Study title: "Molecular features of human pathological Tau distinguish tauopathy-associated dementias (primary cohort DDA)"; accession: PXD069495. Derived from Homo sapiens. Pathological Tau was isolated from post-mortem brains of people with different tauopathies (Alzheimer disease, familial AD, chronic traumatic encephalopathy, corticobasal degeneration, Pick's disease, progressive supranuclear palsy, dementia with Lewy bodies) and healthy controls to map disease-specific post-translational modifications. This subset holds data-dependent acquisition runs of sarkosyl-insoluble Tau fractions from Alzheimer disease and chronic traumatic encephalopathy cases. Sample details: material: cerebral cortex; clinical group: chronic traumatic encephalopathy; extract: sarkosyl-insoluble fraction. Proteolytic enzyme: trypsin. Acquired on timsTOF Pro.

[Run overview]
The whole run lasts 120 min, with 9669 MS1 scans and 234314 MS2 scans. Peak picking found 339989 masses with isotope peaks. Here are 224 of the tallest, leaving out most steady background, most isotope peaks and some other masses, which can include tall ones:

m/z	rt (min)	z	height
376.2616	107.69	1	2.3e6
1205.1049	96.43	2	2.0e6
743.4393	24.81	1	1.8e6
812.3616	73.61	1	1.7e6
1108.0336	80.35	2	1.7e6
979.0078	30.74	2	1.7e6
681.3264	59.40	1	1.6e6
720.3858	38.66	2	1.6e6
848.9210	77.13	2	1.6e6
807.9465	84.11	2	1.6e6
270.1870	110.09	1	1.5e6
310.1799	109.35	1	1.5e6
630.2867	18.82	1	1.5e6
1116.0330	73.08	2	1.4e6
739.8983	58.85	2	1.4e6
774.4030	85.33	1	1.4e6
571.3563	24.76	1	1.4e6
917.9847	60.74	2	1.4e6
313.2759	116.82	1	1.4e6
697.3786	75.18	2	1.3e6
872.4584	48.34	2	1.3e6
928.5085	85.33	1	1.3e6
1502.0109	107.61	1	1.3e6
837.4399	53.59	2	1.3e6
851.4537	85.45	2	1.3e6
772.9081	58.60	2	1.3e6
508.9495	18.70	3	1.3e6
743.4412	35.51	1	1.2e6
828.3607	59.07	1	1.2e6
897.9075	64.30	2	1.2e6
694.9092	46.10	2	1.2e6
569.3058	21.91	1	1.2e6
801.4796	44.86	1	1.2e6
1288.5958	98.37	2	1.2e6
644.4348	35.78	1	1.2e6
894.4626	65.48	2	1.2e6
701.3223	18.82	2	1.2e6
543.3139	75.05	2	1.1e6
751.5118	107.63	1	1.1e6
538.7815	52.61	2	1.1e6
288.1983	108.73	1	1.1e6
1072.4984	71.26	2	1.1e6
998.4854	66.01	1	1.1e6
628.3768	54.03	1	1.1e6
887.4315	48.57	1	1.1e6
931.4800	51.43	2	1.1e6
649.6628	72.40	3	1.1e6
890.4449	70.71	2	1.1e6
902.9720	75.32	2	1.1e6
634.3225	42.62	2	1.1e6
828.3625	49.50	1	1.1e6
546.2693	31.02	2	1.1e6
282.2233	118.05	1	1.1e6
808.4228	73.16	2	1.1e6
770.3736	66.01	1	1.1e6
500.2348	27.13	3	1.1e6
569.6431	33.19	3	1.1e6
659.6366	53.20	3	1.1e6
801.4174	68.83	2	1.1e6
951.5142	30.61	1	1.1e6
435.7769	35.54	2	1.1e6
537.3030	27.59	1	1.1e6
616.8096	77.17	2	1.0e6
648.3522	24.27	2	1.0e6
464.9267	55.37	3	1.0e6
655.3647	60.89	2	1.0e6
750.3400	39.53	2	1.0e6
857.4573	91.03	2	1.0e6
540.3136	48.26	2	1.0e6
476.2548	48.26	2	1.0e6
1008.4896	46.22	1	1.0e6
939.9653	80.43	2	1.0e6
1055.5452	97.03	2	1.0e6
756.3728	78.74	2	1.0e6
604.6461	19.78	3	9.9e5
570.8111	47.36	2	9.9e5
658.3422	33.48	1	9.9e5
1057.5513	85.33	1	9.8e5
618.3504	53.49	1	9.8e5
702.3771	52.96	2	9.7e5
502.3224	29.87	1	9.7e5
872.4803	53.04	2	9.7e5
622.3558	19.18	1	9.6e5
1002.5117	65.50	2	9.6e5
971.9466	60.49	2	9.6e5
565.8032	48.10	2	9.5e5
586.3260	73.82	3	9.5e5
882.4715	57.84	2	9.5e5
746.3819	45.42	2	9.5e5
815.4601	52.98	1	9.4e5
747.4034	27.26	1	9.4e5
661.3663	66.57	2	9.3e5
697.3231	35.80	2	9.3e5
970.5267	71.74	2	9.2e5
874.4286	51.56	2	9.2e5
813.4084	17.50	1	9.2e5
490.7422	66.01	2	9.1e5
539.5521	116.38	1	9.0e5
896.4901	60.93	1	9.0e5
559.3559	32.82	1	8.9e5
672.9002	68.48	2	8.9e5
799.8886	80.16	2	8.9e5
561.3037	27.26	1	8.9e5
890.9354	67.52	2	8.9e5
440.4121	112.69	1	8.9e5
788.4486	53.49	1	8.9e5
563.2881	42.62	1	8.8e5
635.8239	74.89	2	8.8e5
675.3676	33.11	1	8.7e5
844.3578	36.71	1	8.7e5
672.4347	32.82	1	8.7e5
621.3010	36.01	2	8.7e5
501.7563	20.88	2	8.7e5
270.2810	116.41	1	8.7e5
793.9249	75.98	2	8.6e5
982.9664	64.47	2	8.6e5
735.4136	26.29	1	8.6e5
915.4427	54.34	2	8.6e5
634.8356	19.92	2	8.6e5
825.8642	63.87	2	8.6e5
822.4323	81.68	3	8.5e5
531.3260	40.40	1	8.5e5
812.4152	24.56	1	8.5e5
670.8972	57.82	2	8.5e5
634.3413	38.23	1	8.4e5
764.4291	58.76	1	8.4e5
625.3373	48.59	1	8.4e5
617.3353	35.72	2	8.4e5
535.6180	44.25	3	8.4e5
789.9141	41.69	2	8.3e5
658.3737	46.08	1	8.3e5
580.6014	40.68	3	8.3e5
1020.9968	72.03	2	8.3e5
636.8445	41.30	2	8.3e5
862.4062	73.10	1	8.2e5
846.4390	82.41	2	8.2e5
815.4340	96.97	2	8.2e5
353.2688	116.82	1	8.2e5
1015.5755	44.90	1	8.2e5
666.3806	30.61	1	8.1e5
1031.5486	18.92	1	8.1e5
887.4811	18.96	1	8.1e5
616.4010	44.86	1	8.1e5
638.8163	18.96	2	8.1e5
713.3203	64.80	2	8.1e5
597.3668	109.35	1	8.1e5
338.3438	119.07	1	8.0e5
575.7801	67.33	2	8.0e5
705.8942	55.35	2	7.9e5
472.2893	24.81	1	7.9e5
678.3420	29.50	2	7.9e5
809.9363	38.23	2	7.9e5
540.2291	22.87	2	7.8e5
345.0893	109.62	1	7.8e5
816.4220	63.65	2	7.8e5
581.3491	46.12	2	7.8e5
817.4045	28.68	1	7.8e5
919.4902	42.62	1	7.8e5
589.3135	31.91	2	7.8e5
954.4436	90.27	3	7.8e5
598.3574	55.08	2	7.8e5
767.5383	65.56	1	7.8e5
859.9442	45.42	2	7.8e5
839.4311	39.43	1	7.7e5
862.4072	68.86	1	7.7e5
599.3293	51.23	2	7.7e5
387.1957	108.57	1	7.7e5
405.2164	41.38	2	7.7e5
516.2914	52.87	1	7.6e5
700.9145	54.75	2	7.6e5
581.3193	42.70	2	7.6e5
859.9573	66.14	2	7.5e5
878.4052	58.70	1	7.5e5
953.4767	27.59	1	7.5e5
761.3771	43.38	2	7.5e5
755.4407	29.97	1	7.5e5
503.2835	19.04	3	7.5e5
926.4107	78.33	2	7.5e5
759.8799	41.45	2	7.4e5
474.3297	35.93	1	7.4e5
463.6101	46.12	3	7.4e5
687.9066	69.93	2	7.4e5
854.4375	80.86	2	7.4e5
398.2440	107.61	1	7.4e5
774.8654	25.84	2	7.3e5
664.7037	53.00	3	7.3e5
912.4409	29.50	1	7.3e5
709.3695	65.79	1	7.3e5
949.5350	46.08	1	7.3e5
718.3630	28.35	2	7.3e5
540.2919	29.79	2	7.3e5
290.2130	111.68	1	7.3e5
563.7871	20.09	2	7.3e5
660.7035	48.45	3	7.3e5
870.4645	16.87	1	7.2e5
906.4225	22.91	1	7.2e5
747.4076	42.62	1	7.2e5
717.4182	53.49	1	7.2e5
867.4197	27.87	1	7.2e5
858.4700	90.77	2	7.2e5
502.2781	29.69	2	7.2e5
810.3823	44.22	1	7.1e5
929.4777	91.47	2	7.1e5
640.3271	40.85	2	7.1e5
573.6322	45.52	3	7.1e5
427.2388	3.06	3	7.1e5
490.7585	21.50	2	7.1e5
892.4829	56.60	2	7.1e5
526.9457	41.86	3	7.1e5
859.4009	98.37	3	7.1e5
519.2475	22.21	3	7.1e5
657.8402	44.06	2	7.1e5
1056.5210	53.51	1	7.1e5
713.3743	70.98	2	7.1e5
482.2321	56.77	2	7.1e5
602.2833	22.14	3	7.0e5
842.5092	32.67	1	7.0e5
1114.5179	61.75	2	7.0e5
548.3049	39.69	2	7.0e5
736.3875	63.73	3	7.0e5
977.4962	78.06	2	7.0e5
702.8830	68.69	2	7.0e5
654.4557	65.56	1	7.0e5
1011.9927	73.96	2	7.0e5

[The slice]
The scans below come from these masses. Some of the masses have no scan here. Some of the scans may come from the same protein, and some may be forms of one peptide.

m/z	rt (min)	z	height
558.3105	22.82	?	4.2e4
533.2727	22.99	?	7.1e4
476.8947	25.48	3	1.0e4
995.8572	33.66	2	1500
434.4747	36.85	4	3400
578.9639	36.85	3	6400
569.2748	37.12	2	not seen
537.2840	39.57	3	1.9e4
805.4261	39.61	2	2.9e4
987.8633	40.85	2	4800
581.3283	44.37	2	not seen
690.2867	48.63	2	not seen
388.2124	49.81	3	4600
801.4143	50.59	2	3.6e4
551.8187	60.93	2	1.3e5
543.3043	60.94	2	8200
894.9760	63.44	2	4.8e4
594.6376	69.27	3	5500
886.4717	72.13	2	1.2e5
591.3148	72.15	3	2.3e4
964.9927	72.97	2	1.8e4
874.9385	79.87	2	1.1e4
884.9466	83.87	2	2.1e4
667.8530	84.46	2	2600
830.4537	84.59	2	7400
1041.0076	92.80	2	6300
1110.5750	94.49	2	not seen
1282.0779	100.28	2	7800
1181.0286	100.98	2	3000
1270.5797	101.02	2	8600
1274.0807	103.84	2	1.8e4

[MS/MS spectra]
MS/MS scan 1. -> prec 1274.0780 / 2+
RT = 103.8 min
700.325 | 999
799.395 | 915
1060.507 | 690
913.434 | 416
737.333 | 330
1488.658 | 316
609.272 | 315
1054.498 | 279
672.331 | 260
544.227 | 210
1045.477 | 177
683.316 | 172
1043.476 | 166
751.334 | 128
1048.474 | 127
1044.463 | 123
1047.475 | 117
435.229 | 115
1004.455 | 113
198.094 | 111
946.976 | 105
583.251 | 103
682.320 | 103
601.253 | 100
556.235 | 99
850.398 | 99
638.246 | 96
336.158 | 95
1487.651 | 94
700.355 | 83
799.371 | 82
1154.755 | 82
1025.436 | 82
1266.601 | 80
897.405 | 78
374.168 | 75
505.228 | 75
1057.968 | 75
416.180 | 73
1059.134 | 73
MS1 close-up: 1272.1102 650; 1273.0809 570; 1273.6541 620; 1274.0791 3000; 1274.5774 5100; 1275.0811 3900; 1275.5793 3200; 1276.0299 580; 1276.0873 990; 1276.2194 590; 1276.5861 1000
Possible identities: {"DTAQQGVVNFPYDDFIQC(pam)VMSV": "99%"}
From: Sorcin (SRI, P30626)
Peak identities: 336.158 [y3]; 416.180 [b4]; 435.229 [y4]; 583.251 [b6-H2O]; 601.253 [b6]; 609.272 [y5]; 638.246 [internal PYDDF]; 672.331 [a7]; 682.320 [b7-H2O]; 700.325 [b7]; 737.333 [y6]; 751.334 [internal PYDDFI]; 799.395 [b8]; 913.434 [b9]; 1043.476 [b10-NH3]; 1060.507 [b10]; 1487.651 [y12]

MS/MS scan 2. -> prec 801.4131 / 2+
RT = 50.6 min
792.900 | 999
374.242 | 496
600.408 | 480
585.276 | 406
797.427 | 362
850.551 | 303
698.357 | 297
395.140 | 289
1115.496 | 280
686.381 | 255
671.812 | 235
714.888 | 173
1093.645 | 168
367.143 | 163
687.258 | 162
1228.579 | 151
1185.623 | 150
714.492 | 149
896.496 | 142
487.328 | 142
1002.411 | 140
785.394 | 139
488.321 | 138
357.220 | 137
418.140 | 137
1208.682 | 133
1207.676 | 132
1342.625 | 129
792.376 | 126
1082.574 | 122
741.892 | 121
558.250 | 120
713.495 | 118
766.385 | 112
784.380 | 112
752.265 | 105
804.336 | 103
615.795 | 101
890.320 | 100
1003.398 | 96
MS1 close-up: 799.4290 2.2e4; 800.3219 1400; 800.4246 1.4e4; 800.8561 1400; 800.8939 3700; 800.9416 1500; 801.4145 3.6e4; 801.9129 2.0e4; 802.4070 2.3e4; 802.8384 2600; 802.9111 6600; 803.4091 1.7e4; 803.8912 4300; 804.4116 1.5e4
Possible identities: {"C(pam)GYNNEHLLLNLK": "99%"}
From: E3 ubiquitin-protein ligase TRIM36 (TRIM36, Q9NQ86)
Peak identities: 357.220 [y3-NH3]; 367.143 [a3]; 374.242 [y3]; 395.140 [b3]; 487.328 [y4]; 558.250 [b9^2+]; 600.408 [y5]; 671.812 [b11^2+]; 713.495 [y6]; 752.265 [b6]; 792.900 [p-NH3^2+]; 850.551 [y7]; 1002.411 [b8]; 1093.645 [y9]; 1115.496 [b9]; 1207.676 [y10]; 1208.682 [y10 isotope]; 1228.579 [b10]; 1342.625 [b11]
Likely co-fragmented peptide: DC(pam)GATWVVLGHSER/2 at m/z 800.88, with 418.140 [b4]; 585.276 [y5]; 698.357 [y6]; 797.427 [y7]; 804.336 [b7]; 896.496 [y8]; 1082.574 [y9]

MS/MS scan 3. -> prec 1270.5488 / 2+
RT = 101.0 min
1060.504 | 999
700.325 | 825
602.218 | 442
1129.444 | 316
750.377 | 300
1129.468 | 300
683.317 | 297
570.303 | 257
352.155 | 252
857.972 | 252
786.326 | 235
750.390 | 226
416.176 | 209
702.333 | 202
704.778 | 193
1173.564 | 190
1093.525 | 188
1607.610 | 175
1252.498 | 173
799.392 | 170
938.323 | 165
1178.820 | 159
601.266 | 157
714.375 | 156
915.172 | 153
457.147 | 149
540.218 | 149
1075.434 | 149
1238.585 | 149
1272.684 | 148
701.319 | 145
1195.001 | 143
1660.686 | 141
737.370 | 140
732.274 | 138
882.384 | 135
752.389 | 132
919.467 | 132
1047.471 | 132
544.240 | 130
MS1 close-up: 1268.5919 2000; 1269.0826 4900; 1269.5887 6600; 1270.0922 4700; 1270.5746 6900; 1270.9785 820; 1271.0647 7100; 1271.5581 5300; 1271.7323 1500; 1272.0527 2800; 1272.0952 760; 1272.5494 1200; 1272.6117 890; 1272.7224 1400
Possible identities: {"DTAQQGVVNFPYDDFIQC(triox)VM(ox)SV": "40%"}
From: Sorcin (SRI, P30626), if the peptide is right
Peak identities: 352.155 [y3]; 416.176 [b4]; 544.240 [b5]; 601.266 [b6]; 602.218 [y5]; 700.325 [b7]; 799.392 [b8]; 1060.504 [b10]

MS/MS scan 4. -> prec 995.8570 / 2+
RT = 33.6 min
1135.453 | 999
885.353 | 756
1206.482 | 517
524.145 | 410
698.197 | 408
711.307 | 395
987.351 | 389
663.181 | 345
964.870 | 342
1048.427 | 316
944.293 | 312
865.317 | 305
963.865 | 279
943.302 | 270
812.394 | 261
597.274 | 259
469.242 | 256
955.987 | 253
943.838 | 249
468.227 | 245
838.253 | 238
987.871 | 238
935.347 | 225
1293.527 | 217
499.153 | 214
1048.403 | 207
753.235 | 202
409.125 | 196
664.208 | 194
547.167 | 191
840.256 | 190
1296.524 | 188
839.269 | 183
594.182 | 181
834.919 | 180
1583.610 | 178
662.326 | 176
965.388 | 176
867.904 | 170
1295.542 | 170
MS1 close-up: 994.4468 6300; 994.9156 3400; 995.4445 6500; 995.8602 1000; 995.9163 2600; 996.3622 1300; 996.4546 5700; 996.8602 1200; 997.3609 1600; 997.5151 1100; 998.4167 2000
Possible identities: {"SC(pam)M(ox)DC(pam)SASYC(pam)NEC(pam)FK": "99%"}
From: E3 ubiquitin-protein ligase TRIM36 (TRIM36, Q9NQ86)
Peak identities: 409.125 [b3]; 468.227 [y3]; 524.145 [b4]; 597.274 [y4]; 698.197 [b5]; 711.307 [y5]; 838.253 [b7-H2O]; 865.317 [y13^2+]; 885.353 [y6]; 943.302 [b8]; 943.838 [y14-NH3^2+]; 963.865 [p-CH4SO^2+]; 987.351 [p-NH3^2+]; 1048.427 [y7]; 1135.453 [y8]; 1206.482 [y9]; 1293.527 [y10]

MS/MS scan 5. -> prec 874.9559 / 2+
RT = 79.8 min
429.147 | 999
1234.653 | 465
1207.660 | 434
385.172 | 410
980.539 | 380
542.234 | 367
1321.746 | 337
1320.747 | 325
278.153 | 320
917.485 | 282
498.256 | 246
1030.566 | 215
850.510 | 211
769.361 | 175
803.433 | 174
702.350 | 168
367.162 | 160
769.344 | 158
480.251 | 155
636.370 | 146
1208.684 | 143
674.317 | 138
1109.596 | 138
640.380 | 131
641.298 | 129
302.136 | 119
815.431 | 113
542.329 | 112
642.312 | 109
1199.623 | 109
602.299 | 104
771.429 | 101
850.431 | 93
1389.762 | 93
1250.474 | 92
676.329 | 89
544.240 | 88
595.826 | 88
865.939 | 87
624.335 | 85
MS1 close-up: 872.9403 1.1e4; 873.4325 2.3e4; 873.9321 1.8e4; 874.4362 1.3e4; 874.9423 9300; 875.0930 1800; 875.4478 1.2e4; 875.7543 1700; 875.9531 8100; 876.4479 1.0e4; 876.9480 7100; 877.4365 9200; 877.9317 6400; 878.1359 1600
Possible identities: no peptide assigned

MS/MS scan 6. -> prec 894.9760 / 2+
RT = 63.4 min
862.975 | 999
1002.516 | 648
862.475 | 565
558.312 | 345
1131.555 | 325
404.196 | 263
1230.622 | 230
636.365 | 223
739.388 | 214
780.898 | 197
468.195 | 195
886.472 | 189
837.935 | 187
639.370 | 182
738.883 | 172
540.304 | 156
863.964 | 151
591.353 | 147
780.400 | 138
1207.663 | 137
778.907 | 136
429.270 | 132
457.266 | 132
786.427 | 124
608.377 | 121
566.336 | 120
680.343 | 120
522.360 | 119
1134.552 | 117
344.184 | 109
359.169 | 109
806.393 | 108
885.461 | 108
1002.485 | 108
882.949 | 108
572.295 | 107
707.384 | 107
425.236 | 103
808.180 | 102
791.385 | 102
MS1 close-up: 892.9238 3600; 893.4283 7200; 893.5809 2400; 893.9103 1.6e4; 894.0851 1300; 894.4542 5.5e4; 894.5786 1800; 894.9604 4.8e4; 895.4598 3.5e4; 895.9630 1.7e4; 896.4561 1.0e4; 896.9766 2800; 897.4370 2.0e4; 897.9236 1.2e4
Possible identities: {"TITLEVEPSDTIENVK with an M+1 precursor": "85%"}
From: Ubiquitin-ribosomal protein eS31 fusion protein (RPS27A, P62979) (or a close relative)
Peak identities: 344.184 [internal TLE]; 429.270 [b4]; 457.266 [internal ITLE]; 540.304 [b5-H2O]; 558.312 [b5]; 639.370 [b6-H2O]; 680.343 [y12^2+]; 786.427 [b7]; 885.461 [p-H2O^2+]; 1002.516 [y9]; 1131.555 [y10]; 1230.622 [y11]

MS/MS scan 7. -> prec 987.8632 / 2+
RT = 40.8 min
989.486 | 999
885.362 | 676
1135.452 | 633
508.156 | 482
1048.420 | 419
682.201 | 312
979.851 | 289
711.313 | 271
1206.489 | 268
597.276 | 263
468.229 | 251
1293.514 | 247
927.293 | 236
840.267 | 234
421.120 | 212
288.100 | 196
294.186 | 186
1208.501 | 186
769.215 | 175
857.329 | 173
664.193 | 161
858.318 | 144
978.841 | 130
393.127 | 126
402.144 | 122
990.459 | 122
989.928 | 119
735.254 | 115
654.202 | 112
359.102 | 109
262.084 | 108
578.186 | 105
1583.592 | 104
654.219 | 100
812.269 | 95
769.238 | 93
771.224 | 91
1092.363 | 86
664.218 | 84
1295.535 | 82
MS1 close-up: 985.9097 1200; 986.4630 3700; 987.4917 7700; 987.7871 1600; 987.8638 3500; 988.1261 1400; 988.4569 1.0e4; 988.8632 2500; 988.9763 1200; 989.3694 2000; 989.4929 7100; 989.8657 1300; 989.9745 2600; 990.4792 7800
Compared with scan 4, the neutral mass is about 15.99 Da lighter. The peaks in common include scan 4's y3, y4, y5, y6, y7, y8, y9 and y10. Moved by the same mass, divided by the ion's charge: that scan's b3 to 393.127, b4 to 508.156, b5 to 682.201, y13^2+ to 857.329.
Possible identities: {"SC(pam)MDC(pam)SASYC(pam)NEC(pam)FK": "99%"}
From: E3 ubiquitin-protein ligase TRIM36 (TRIM36, Q9NQ86)
Peak identities: 262.084 [b2]; 294.186 [y2]; 393.127 [b3]; 421.120 [internal C(pam)MD]; 468.229 [y3]; 508.156 [b4]; 597.276 [y4]; 654.202 [a5]; 664.193 [b5-H2O]; 682.201 [b5]; 711.313 [y5]; 769.238 [b6]; 840.267 [b7]; 857.329 [y13^2+]; 885.362 [y6]; 927.293 [b8]; 978.841 [p-H2O^2+]; 1048.420 [y7]; 1135.452 [y8]; 1206.489 [y9]; 1293.514 [y10]

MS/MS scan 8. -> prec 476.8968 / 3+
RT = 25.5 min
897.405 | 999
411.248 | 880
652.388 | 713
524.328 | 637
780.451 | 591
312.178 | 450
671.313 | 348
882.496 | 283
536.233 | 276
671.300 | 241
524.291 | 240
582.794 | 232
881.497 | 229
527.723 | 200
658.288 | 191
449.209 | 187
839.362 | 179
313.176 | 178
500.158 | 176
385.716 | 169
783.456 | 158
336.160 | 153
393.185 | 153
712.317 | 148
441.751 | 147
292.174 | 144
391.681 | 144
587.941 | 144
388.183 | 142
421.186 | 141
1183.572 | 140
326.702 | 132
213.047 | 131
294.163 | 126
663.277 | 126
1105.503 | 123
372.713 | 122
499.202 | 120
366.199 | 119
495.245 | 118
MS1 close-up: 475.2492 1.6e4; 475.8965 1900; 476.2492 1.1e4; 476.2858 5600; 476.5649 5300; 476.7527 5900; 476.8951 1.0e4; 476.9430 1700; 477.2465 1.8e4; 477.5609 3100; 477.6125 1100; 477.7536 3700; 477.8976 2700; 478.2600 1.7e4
Possible identities: {"ILMC(pam)PEHETER": "80%"}
From: E3 ubiquitin-protein ligase TRIM36 (TRIM36, Q9NQ86), if the peptide is right
Peak identities: 336.160 [y5^2+]; 388.183 [y3-NH3]; 391.681 [y6-H2O^2+]; 449.209 [y7^2+]; 527.723 [y8-NH3^2+]; 536.233 [y8^2+]; 658.288 [y10^2+]; 671.313 [y5]; 897.405 [y7]
Likely co-fragmented peptide: MNDDATQQLVHR/3 at m/z 476.56, with 312.178 [y2]; 411.248 [y3]; 652.388 [y5]; 780.451 [y6]; 881.497 [y7]

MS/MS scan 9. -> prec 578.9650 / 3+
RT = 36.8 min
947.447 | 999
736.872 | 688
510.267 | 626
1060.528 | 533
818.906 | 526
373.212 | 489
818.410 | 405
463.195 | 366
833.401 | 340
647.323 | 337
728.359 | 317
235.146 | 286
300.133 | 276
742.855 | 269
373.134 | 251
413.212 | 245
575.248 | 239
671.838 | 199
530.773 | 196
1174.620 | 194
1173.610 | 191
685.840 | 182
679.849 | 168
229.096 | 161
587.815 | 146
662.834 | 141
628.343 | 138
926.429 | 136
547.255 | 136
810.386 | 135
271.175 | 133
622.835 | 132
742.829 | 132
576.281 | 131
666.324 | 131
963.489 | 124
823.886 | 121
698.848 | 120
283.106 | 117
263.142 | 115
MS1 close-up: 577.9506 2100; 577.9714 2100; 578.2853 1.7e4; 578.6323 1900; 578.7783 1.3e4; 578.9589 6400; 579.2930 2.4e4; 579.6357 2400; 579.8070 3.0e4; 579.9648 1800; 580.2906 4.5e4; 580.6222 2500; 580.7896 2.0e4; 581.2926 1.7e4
Possible identities: {"VYNNALINWHHPEK": "99%"}
From: E3 ubiquitin-protein ligase TRIM36 (TRIM36, Q9NQ86)
Peak identities: 235.146 [a2]; 263.142 [b2]; 373.212 [y3]; 413.212 [internal NNAL]; 463.195 [internal YNNA]; 510.267 [y4]; 530.773 [y8^2+]; 575.248 [internal NWHH]; 622.835 [y10^2+]; 647.323 [y5]; 679.849 [y11^2+]; 728.359 [y12-NH3^2+]; 736.872 [y12^2+]; 818.410 [y13^2+]; 818.906 [y13^2+ isotope]; 833.401 [y6]; 947.447 [y7]; 1060.528 [y8]; 1173.610 [y9]; 1174.620 [y9 isotope]

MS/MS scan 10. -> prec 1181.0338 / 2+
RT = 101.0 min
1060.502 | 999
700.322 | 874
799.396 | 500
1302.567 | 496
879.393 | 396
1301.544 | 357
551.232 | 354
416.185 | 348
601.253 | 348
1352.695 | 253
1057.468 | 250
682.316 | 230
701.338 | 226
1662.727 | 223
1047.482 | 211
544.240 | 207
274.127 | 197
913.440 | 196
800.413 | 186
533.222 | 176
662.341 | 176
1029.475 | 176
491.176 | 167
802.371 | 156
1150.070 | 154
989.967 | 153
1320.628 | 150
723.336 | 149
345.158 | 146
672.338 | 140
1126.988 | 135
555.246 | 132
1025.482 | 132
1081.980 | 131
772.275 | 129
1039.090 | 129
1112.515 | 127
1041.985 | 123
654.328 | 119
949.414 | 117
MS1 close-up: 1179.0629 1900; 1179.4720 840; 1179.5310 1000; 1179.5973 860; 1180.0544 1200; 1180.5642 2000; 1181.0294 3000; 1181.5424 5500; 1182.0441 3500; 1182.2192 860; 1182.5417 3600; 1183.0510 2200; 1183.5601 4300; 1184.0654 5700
Compared with scan 1, the neutral mass is about 186.09 Da lighter. Shared peaks include scan 1's b4, b6, b7, b8, b9 and b10. Moved by the same mass: scan 1's y6 to 551.232 (y4 here), y12 to 1301.544 (y10 here).
Possible identities: {"DTAQQGVVNFPYDDFIQC(pam)VM": "90%"}
From: Sorcin (SRI, P30626)
Peak identities: 416.185 [b4]; 491.176 [internal PYDD]; 533.222 [y4-H2O]; 544.240 [b5]; 551.232 [y4]; 601.253 [b6]; 682.316 [b7-H2O]; 700.322 [b7]; 799.396 [b8]; 913.440 [b9]; 1060.502 [b10]; 1301.544 [y10]; 1320.628 [b12]

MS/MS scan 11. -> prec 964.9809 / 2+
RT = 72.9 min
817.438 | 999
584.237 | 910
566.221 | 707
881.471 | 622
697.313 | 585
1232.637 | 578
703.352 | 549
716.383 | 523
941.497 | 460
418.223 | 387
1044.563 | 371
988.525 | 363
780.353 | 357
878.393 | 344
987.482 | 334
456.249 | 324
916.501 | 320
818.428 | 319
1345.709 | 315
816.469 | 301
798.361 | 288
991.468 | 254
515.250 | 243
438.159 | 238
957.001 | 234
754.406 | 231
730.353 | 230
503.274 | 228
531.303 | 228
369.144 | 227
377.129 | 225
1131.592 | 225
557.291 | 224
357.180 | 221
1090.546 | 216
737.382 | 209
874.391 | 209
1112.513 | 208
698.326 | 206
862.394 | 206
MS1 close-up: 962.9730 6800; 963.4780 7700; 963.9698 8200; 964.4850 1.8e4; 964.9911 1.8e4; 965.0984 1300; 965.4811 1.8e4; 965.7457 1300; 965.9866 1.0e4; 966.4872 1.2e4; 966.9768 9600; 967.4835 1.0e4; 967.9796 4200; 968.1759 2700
Possible identities: {"(pyro)-EEQSQITSQVTGQIGWR": "75%"}
From: AP-2 complex subunit mu (AP2M1, Q96CW1), if the peptide is right
Peak identities: 369.144 [b3]; 418.223 [y3]; 438.159 [b4-H2O]; 531.303 [y4]; 557.291 [y10-H2O^2+]; 566.221 [b5-H2O]; 584.237 [b5]; 697.313 [b6]; 716.383 [y6]; 737.382 [y13^2+]; 780.353 [b7-H2O]; 798.361 [b7]; 817.438 [y7]; 916.501 [y8]; 1044.563 [y9]; 1112.513 [b10]; 1131.592 [y10]; 1232.637 [y11]; 1345.709 [y12]

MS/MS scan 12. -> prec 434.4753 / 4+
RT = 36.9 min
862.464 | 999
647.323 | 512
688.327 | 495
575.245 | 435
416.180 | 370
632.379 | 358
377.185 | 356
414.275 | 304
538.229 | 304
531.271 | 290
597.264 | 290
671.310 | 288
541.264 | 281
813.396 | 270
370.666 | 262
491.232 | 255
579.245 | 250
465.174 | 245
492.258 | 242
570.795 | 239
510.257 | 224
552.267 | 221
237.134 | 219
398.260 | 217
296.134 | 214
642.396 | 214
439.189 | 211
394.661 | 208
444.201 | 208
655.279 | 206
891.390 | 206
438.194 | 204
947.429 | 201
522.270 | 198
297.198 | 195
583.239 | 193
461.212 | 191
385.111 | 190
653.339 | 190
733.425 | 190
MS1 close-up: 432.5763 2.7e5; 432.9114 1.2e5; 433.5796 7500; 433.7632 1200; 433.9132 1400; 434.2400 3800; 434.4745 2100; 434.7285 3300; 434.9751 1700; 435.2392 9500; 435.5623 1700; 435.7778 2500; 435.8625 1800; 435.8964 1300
Possible identities: {"VYNNALINWHHPEK": "90%"}
From: E3 ubiquitin-protein ligase TRIM36 (TRIM36, Q9NQ86)
Peak identities: 377.185 [b3]; 491.232 [b4]; 492.258 [y4-H2O]; 510.257 [y4]; 647.323 [y5]

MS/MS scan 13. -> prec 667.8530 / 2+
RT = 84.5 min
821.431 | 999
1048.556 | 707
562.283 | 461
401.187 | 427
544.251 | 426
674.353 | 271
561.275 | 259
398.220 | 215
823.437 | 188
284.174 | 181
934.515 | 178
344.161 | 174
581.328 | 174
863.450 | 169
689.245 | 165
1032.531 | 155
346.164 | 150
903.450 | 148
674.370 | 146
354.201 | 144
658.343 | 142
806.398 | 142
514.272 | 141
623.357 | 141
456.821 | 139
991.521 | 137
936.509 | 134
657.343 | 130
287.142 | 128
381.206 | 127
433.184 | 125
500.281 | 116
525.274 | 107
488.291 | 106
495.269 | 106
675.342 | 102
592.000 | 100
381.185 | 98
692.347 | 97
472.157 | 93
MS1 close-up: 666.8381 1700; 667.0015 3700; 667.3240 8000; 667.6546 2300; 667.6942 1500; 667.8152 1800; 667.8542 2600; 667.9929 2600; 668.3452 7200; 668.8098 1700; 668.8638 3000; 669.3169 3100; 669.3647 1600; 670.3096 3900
Possible identities: {"(ac)-MIGGLFIYNHK": "99%"}
From: AP-2 complex subunit mu (AP2M1, Q96CW1)
Peak identities: 284.174 [y2]; 287.142 [b2]; 344.161 [b3]; 381.185 [y3-NH3]; 398.220 [y3]; 401.187 [b4]; 514.272 [b5]; 544.251 [y4-NH3]; 561.275 [y4]; 581.328 [y10^2+]; 657.343 [y5-NH3]; 674.370 [y5]; 821.431 [y6]; 934.515 [y7]; 991.521 [y8]; 1048.556 [y9]

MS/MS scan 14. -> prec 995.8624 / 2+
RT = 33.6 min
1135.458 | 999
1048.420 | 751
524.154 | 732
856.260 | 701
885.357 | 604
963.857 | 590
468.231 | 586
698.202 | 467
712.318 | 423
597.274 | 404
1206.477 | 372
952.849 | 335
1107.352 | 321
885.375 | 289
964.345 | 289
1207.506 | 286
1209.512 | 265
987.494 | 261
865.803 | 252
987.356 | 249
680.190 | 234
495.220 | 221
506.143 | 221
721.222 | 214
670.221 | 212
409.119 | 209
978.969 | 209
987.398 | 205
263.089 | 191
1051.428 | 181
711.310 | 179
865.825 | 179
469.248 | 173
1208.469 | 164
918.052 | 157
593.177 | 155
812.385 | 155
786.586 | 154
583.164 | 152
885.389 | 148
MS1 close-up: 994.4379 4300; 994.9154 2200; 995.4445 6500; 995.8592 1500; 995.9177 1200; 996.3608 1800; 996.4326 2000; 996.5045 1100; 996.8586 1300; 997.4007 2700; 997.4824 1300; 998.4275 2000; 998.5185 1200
The same precursor as scan 4 and at about the same time. The peaks in common include that scan's b5, y3, y4, y5, y6, y7, y8 and y9.
Possible identities: {"SC(pam)M(ox)DC(pam)SASYC(pam)NEC(pam)FK": "99%"}
From: E3 ubiquitin-protein ligase TRIM36 (TRIM36, Q9NQ86)
Peak identities: 409.119 [b3]; 468.231 [y3]; 506.143 [b4-H2O]; 524.154 [b4]; 597.274 [y4]; 680.190 [b5-H2O]; 698.202 [b5]; 711.310 [y5]; 721.222 [b6-CH4SO]; 856.260 [b7]; 885.357 [y6]; 963.857 [p-CH4SO^2+]; 987.356 [p-NH3^2+]; 1048.420 [y7]; 1135.458 [y8]; 1206.477 [y9]

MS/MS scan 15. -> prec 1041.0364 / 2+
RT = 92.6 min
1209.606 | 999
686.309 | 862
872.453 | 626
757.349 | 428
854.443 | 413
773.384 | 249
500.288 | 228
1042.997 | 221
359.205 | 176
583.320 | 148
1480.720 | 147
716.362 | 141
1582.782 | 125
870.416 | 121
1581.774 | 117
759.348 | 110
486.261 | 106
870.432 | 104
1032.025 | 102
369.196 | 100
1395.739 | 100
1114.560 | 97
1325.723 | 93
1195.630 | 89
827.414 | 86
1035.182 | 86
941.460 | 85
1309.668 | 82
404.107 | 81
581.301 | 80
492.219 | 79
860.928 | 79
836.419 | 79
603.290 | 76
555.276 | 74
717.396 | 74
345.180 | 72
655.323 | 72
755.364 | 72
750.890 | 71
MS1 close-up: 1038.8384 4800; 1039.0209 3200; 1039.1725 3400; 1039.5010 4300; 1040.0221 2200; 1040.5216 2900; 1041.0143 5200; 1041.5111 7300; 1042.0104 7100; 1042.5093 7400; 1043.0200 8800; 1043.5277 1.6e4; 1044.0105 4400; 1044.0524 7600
Possible identities: none found

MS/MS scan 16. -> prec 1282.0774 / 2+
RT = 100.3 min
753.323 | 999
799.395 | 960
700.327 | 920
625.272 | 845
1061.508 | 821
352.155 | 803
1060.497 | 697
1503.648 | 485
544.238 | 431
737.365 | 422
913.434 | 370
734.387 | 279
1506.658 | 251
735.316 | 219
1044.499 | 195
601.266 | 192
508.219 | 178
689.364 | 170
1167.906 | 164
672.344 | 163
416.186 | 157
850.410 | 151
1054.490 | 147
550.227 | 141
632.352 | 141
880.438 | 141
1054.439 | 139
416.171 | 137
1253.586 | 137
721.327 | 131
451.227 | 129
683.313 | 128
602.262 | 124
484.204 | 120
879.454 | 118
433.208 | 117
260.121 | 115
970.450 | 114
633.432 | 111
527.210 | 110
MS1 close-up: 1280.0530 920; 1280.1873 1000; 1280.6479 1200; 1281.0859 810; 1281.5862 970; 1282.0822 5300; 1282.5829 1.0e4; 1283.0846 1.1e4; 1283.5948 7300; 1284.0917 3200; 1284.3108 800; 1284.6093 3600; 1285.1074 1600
Relative to scan 1, the neutral mass is about 16.00 Da heavier. The peaks in common include that scan's b4, b6, b7, b8, b9 and b10. Shifted by that mass: that scan's y3 to 352.155, y4 to 451.227, y5 to 625.272, y6 to 753.323, y12 to 1503.648.
Possible identities: {"DTAQQGVVNFPYDDFIQC(pam)VM(ox)SV": "99%"}
From: Sorcin (SRI, P30626)
Peak identities: 260.121 [a3]; 352.155 [y3]; 416.171 [b4]; 433.208 [y4-H2O]; 451.227 [y4]; 527.210 [b5-NH3]; 544.238 [b5]; 601.266 [b6]; 625.272 [y5]; 683.313 [b7-NH3]; 700.327 [b7]; 735.316 [y6-H2O]; 753.323 [y6]; 799.395 [b8]; 913.434 [b9]; 1060.497 [b10]; 1061.508 [b10 isotope]; 1503.648 [y12]

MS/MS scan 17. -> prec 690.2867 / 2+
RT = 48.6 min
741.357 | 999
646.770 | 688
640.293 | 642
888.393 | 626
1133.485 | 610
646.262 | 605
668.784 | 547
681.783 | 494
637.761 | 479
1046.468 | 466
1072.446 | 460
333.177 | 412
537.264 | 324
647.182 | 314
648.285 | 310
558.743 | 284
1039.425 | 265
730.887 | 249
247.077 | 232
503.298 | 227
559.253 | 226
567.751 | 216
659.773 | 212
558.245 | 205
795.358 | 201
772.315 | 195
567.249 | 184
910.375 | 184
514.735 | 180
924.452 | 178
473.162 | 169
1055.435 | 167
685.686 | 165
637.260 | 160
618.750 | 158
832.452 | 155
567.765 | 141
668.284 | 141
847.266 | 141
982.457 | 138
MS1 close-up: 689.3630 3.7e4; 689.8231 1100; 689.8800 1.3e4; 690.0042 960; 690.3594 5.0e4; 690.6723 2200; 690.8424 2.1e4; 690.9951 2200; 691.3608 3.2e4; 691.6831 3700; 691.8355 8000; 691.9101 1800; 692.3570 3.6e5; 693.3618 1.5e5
Possible identities: {"DMSGTM(ox)GFNEFK": "90%"}
From: Sorcin (SRI, P30626)
Peak identities: 247.077 [b2]; 514.735 [y9-H2O^2+]; 537.264 [y4]; 558.245 [y10-H2O^2+]; 558.743 [y10-NH3^2+]; 567.249 [y10^2+]; 567.751 [y10^2+ isotope]; 681.783 [p-NH3^2+]; 741.357 [y6]; 888.393 [y7]; 1046.468 [y9]; 1133.485 [y10]

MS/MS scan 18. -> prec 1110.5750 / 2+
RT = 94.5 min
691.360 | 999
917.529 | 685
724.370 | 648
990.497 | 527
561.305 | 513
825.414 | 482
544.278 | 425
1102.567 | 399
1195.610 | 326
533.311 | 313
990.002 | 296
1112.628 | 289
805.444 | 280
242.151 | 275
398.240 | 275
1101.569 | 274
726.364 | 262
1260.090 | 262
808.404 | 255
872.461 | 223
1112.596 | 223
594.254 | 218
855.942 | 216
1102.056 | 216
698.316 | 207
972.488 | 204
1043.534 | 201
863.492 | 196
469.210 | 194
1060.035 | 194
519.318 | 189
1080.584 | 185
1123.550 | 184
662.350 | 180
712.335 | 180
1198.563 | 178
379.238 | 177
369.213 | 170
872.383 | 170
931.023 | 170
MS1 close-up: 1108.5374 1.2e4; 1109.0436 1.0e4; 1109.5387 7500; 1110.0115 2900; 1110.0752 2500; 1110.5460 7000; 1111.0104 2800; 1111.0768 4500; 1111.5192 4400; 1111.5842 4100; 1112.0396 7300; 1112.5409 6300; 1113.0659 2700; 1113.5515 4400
Possible identities: {"IQVGYYTSLDYIIGDTGITK": "99%"}
From: E3 ubiquitin-protein ligase TRIM36 (TRIM36, Q9NQ86)
Peak identities: 242.151 [b2]; 398.240 [b4]; 519.318 [y5]; 533.311 [a5]; 544.278 [b5-NH3]; 561.305 [b5]; 691.360 [y7]; 724.370 [b6]; 808.404 [b7-NH3]; 825.414 [b7]; 917.529 [y9]; 990.002 [y18^2+]; 990.497 [y18^2+ isotope]; 1080.584 [y10]; 1101.569 [p-H2O^2+]; 1102.056 [p-NH3^2+]; 1102.567 [p-NH3^2+ isotope]; 1123.550 [b10-NH3]; 1195.610 [y11]

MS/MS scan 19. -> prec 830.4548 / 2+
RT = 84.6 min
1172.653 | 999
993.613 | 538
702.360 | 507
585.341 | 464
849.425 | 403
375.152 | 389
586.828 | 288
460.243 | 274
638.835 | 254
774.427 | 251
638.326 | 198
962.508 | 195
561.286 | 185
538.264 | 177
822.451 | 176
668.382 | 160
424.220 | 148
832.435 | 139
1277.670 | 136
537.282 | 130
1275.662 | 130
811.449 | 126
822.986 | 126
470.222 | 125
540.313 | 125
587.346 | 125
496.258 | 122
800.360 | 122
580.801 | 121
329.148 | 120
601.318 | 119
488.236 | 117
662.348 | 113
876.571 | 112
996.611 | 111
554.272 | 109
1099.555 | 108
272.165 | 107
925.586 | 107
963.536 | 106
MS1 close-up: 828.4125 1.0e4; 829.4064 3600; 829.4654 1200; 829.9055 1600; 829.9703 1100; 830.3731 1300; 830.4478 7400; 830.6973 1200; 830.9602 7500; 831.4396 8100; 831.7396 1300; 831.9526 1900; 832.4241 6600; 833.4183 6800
Possible identities: {"ESSALPLLFPC(pam)GNLK": "90%"}
From: Uroporphyrinogen-III synthase (Mgu, P10746)
Peak identities: 375.152 [b4]; 460.243 [a5]; 470.222 [b5-H2O]; 488.236 [b5]; 586.828 [y10^2+]; 702.360 [y6]; 811.449 [b8]; 849.425 [y7]; 962.508 [y8]; 1172.653 [y10]

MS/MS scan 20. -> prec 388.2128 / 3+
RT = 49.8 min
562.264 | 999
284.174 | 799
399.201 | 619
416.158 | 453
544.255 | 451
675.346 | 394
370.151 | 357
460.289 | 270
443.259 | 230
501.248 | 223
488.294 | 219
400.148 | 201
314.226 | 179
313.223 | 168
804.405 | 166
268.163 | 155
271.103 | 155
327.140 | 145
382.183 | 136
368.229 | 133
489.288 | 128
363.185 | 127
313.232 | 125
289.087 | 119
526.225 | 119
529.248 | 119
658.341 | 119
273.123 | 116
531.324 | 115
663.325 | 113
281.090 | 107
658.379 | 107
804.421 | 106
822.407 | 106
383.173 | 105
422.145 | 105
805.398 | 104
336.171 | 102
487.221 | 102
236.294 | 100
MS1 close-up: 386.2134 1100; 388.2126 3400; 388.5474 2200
Possible identities: {"IGGLFIYN(deam)HK": "98%"}
From: AP-2 complex subunit mu (AP2M1, Q96CW1)
Peak identities: 273.123 [y4-NH3^2+]; 284.174 [y2]; 399.201 [y3]; 416.158 [internal YN(deam)H]; 488.294 [b5]; 544.255 [y4-H2O]; 562.264 [y4]; 675.346 [y5]; 805.398 [y6-NH3]; 822.407 [y6]

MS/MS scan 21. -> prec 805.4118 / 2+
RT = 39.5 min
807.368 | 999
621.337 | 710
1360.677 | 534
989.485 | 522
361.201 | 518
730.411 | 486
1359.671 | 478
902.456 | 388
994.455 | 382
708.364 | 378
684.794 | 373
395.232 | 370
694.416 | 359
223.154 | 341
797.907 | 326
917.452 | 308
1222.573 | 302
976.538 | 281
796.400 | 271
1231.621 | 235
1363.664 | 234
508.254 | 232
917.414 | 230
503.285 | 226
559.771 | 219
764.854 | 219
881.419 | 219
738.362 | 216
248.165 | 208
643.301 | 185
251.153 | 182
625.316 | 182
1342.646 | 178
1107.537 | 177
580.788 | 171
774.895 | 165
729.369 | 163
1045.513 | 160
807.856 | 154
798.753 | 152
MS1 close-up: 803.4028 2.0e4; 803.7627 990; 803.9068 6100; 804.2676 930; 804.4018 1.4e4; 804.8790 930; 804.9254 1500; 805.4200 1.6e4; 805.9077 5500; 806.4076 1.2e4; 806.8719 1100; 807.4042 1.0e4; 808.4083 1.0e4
Possible identities: {"HIQELSGDNIDQIK": "99%"}
From: Uroporphyrinogen-III synthase (Mgu, P10746)
Peak identities: 223.154 [a2]; 251.153 [b2]; 361.201 [b3-H2O]; 503.285 [y4]; 508.254 [b4]; 621.337 [b5]; 708.364 [b6]; 730.411 [y6]; 796.400 [p-H2O^2+]; 902.456 [y8]; 989.485 [y9]; 994.455 [b9]; 1107.537 [b10]; 1222.573 [b11]; 1231.621 [y11]; 1342.646 [y12-NH3]; 1359.671 [y12]; 1360.677 [y12 isotope]

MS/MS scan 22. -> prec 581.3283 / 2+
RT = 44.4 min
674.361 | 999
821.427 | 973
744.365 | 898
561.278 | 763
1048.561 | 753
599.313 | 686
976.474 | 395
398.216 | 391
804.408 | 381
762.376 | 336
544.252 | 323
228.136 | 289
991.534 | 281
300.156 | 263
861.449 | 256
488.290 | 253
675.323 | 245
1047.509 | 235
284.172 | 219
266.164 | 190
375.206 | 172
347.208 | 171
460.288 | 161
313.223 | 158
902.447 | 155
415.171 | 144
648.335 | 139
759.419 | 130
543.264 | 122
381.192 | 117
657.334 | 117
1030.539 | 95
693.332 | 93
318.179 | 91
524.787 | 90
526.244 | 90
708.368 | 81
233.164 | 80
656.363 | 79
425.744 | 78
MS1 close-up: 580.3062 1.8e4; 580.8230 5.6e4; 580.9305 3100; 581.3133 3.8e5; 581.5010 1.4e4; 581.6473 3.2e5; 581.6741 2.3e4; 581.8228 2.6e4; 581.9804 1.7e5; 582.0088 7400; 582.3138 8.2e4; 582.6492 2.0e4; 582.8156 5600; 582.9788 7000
Compared with scan 20, this peptide measures about 0.97 Da lighter. The peaks in common include scan 20's b5 and y2. Shifted by that mass: scan 20's y3 to 398.216, y4 to 561.278, y5 to 674.361, y6 to 821.427.
Possible identities: {"IGGLFIYNHK": "99%"}
From: AP-2 complex subunit mu (AP2M1, Q96CW1)
Peak identities: 228.136 [b3]; 266.164 [y2-H2O]; 284.172 [y2]; 375.206 [internal GGLF]; 381.192 [y3-NH3]; 398.216 [y3]; 415.171 [internal YNH]; 488.290 [b5]; 524.787 [y9^2+]; 544.252 [y4-NH3]; 561.278 [y4]; 657.334 [y5-NH3]; 674.361 [y5]; 804.408 [y6-NH3]; 821.427 [y6]; 861.449 [b8-NH3]; 991.534 [y8]; 1048.561 [y9]

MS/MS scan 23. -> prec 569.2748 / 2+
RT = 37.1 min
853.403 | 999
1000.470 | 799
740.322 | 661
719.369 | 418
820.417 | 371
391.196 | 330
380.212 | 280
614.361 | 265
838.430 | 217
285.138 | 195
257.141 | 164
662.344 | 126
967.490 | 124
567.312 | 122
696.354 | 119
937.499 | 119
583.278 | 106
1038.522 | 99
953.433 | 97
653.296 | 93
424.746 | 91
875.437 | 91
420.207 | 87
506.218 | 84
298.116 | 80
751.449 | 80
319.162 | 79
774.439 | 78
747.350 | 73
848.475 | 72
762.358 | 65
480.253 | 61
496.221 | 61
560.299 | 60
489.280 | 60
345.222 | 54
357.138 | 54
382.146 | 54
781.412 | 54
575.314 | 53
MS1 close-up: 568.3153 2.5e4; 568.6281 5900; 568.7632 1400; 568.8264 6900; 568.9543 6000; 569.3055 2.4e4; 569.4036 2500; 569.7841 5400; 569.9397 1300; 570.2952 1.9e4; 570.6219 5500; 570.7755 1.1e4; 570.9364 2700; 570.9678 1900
Possible identities: {"HFISFDTDR": "99%"}
From: Sorcin (SRI, P30626)
Peak identities: 257.141 [a2]; 285.138 [b2]; 380.212 [b3-H2O]; 391.196 [y3]; 506.218 [y4]; 653.296 [y5]; 740.322 [y6]; 747.350 [b6]; 853.403 [y7]; 1000.470 [y8]

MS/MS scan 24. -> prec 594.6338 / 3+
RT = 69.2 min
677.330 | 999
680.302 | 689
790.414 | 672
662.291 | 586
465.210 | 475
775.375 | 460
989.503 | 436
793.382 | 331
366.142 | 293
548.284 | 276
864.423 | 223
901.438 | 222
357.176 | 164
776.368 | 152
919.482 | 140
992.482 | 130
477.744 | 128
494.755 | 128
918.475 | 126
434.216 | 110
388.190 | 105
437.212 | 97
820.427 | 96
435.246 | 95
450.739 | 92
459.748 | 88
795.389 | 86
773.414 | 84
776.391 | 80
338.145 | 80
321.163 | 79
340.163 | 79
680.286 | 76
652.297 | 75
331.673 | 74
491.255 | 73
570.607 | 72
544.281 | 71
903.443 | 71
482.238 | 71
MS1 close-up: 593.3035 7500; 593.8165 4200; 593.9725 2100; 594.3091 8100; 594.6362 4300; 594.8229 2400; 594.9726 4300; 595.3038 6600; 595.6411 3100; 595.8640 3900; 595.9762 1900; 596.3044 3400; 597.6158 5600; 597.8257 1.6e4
Possible identities: {"(ac)-ADHVQSLAQLENLC(pam)K": "99%"}
From: Exportin-7 (XPO7, Q9UIA9)
Peak identities: 321.163 [y2]; 338.145 [a3]; 357.176 [internal LEN]; 366.142 [b3]; 388.190 [b7-H2O^2+]; 437.212 [a4]; 450.739 [y7-H2O^2+]; 465.210 [b4]; 544.281 [b10-H2O^2+]; 548.284 [y4]; 662.291 [b6-H2O]; 677.330 [y5]; 680.302 [b6]; 775.375 [b7-H2O]; 790.414 [y6]; 793.382 [b7]; 864.423 [b8]; 901.438 [y7-NH3]; 918.475 [y7]; 919.482 [y7 isotope]; 989.503 [y8]; 992.482 [b9]

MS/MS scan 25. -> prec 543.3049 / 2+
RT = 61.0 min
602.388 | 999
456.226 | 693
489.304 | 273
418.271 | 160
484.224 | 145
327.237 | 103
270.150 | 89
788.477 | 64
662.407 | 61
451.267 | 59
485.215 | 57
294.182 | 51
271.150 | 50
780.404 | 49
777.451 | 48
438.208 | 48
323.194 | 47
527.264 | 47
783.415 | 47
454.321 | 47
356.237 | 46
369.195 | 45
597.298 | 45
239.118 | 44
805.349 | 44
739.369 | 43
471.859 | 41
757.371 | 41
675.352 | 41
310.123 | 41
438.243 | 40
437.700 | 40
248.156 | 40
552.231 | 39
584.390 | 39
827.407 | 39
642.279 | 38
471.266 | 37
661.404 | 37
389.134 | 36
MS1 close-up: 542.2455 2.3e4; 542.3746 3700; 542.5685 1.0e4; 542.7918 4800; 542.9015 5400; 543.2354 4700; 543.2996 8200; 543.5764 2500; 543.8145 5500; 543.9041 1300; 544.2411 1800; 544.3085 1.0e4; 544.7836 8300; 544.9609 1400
Possible identities: {"SN(-nh3)IWLAAVTK": "70%"}
From: AP-2 complex subunit mu (AP2M1, Q96CW1), if the peptide is right
Peak identities: 248.156 [y2]; 270.150 [a3]; 418.271 [y4]; 456.226 [a4]; 484.224 [b4]; 489.304 [y5]; 597.298 [b5]; 602.388 [y6]; 739.369 [b7]; 788.477 [y7]

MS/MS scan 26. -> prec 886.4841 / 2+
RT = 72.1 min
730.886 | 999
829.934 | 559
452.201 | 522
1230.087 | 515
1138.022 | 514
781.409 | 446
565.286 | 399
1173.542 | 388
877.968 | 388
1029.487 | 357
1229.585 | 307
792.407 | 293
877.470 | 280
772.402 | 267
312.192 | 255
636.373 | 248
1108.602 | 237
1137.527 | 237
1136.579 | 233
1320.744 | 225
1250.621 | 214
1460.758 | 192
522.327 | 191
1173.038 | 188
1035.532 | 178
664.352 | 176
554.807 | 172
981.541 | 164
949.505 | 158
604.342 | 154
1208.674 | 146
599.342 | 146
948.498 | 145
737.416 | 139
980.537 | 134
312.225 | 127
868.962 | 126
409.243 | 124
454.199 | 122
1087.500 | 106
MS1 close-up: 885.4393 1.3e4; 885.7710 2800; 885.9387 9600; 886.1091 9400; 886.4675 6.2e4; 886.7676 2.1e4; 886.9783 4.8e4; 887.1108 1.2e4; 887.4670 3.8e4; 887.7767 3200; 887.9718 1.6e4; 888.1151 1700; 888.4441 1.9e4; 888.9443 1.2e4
Possible identities: {"IPTPLNTSGVQVIC(pam)MK": "99%"}
From: AP-2 complex subunit mu (AP2M1, Q96CW1)
Peak identities: 312.192 [b3]; 409.243 [b4]; 452.201 [y3]; 522.327 [b5]; 565.286 [y4]; 636.373 [b6]; 664.352 [y5]; 730.886 [y13^2+]; 737.416 [b7]; 772.402 [y14-H2O^2+]; 781.409 [y14^2+]; 792.407 [y6]; 829.934 [y15^2+]; 877.470 [p-H2O^2+]; 877.968 [p-NH3^2+]; 948.498 [y8]; 949.505 [y8 isotope]; 980.537 [b10]; 981.541 [b10 isotope]; 1035.532 [y9]; 1108.602 [b11]; 1136.579 [y10]; 1250.621 [y11]; 1320.744 [b13]; 1460.758 [y13]

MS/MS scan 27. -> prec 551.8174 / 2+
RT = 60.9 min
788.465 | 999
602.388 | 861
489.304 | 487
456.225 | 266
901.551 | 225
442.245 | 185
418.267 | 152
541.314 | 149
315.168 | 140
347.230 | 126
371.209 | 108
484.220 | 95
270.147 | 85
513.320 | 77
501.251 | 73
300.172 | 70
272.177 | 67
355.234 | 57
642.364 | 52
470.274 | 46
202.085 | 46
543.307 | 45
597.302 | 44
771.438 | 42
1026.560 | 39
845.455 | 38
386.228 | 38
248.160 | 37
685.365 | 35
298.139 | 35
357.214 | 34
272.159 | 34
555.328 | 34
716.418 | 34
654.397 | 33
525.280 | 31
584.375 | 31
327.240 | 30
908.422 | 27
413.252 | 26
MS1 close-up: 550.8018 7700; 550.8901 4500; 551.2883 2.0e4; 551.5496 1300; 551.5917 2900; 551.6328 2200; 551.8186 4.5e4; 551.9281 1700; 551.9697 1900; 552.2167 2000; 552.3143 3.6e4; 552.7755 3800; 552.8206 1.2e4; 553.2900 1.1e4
Possible identities: {"SNIWLAAVTK": "99%"}
From: AP-2 complex subunit mu (AP2M1, Q96CW1)
Peak identities: 202.085 [b2]; 248.160 [y2]; 272.159 [internal AVT]; 272.177 [internal IW-CO]; 298.139 [b3-NH3]; 300.172 [internal IW]; 315.168 [b3]; 347.230 [y3]; 355.234 [internal LAAV]; 371.209 [internal WLA]; 386.228 [y7-NH3^2+]; 413.252 [internal IWL]; 418.267 [y4]; 442.245 [internal WLAA]; 484.220 [b4-NH3]; 489.304 [y5]; 501.251 [b4]; 543.307 [p-NH3^2+]; 584.375 [y6-H2O]; 597.302 [b5-NH3]; 602.388 [y6]; 685.365 [b6]; 771.438 [y7-NH3]; 788.465 [y7]; 901.551 [y8]

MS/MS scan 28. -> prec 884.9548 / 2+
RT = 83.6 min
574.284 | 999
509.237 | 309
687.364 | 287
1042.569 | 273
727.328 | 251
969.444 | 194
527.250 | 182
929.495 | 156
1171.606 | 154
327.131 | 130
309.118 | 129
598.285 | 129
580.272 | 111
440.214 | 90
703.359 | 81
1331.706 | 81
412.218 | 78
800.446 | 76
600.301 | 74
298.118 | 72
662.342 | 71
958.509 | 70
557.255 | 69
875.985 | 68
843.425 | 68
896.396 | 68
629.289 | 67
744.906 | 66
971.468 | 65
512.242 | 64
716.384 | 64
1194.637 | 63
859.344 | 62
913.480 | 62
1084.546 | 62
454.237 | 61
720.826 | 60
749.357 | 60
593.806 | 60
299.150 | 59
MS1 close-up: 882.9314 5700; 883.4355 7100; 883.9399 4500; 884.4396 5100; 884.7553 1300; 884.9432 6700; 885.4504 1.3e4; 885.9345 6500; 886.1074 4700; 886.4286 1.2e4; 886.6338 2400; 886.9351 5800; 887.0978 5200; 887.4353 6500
Possible identities: {"(pyro)-ESQISAEIELLPTNDK": "75%"}
From: AP-2 complex subunit mu (AP2M1, Q96CW1), if the peptide is right
Peak identities: 309.118 [b3-H2O]; 327.131 [b3]; 412.218 [a4]; 440.214 [b4]; 509.237 [b5-H2O]; 527.250 [b5]; 557.255 [y5-NH3]; 574.284 [y5]; 580.272 [b6-H2O]; 598.285 [b6]; 687.364 [y6]; 727.328 [b7]; 800.446 [y7]; 929.495 [y8]; 969.444 [b9]; 1042.569 [y9]; 1171.606 [y10]

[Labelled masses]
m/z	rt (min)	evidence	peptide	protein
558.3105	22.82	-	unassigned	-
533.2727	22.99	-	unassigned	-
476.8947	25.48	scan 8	ILMC(pam)PEHETER (uncertain)	TRIM36, if the peptide is right
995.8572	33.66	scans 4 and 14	SC(pam)M(ox)DC(pam)SASYC(pam)NEC(pam)FK	TRIM36
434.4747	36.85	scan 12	VYNNALINWHHPEK	TRIM36
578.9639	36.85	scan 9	VYNNALINWHHPEK	TRIM36
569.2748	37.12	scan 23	HFISFDTDR	SRI
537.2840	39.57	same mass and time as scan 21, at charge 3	HIQELSGDNIDQIK	Mgu
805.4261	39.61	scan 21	HIQELSGDNIDQIK	Mgu
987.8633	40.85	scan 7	SC(pam)MDC(pam)SASYC(pam)NEC(pam)FK	TRIM36
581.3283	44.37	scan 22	IGGLFIYNHK	AP2M1
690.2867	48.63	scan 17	DMSGTM(ox)GFNEFK	SRI
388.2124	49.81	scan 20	IGGLFIYN(deam)HK	AP2M1
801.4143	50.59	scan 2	C(pam)GYNNEHLLLNLK	TRIM36
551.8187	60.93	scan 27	SNIWLAAVTK	AP2M1
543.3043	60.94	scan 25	SN(-nh3)IWLAAVTK (uncertain)	AP2M1, if the peptide is right
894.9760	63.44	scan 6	TITLEVEPSDTIENVK with an M+1 precursor	RPS27A (or a close relative)
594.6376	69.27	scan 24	(ac)-ADHVQSLAQLENLC(pam)K	XPO7
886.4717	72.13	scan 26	IPTPLNTSGVQVIC(pam)MK	AP2M1
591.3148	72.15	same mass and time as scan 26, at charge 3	IPTPLNTSGVQVIC(pam)MK	AP2M1
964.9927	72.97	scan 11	(pyro)-EEQSQITSQVTGQIGWR (uncertain)	AP2M1, if the peptide is right
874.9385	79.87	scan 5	unassigned	-
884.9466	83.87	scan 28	(pyro)-ESQISAEIELLPTNDK (uncertain)	AP2M1, if the peptide is right
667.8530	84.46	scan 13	(ac)-MIGGLFIYNHK	AP2M1
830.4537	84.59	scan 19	ESSALPLLFPC(pam)GNLK	Mgu
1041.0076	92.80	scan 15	unassigned	-
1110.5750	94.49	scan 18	IQVGYYTSLDYIIGDTGITK	TRIM36
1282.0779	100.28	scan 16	DTAQQGVVNFPYDDFIQC(pam)VM(ox)SV	SRI
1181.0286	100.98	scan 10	DTAQQGVVNFPYDDFIQC(pam)VM	SRI
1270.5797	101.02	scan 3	DTAQQGVVNFPYDDFIQC(triox)VM(ox)SV (only a guess)	SRI, if the peptide is right
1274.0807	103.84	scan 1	DTAQQGVVNFPYDDFIQC(pam)VMSV	SRI

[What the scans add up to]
- Scans 1, 10, 16, 17 and 23: 4 peptides of Sorcin (SRI, P30626). These scans cover residues 85-96, 108-116 and 177-198 of its 198 residues. Scan 3 may belong here too.
- Scans 2, 4, 7, 9, 12, 14 and 18: 4 peptides of E3 ubiquitin-protein ligase TRIM36 (TRIM36, Q9NQ86). These scans cover residues 170-184, 429-442, 521-533 and 552-571 of its 728 residues. Scan 8 may belong here too.
- Scans 13, 20, 22, 26 and 27: 4 peptides of AP-2 complex subunit mu (AP2M1, Q96CW1). These scans cover residues 1-11, 61-70 and 324-339 of its 435 residues. Scans 11, 25 and 28 may belong here too.
- Scans 19 and 21: 2 peptides of Uroporphyrinogen-III synthase (Mgu, P10746). These scans cover residues 133-147 and 207-220 of its 265 residues.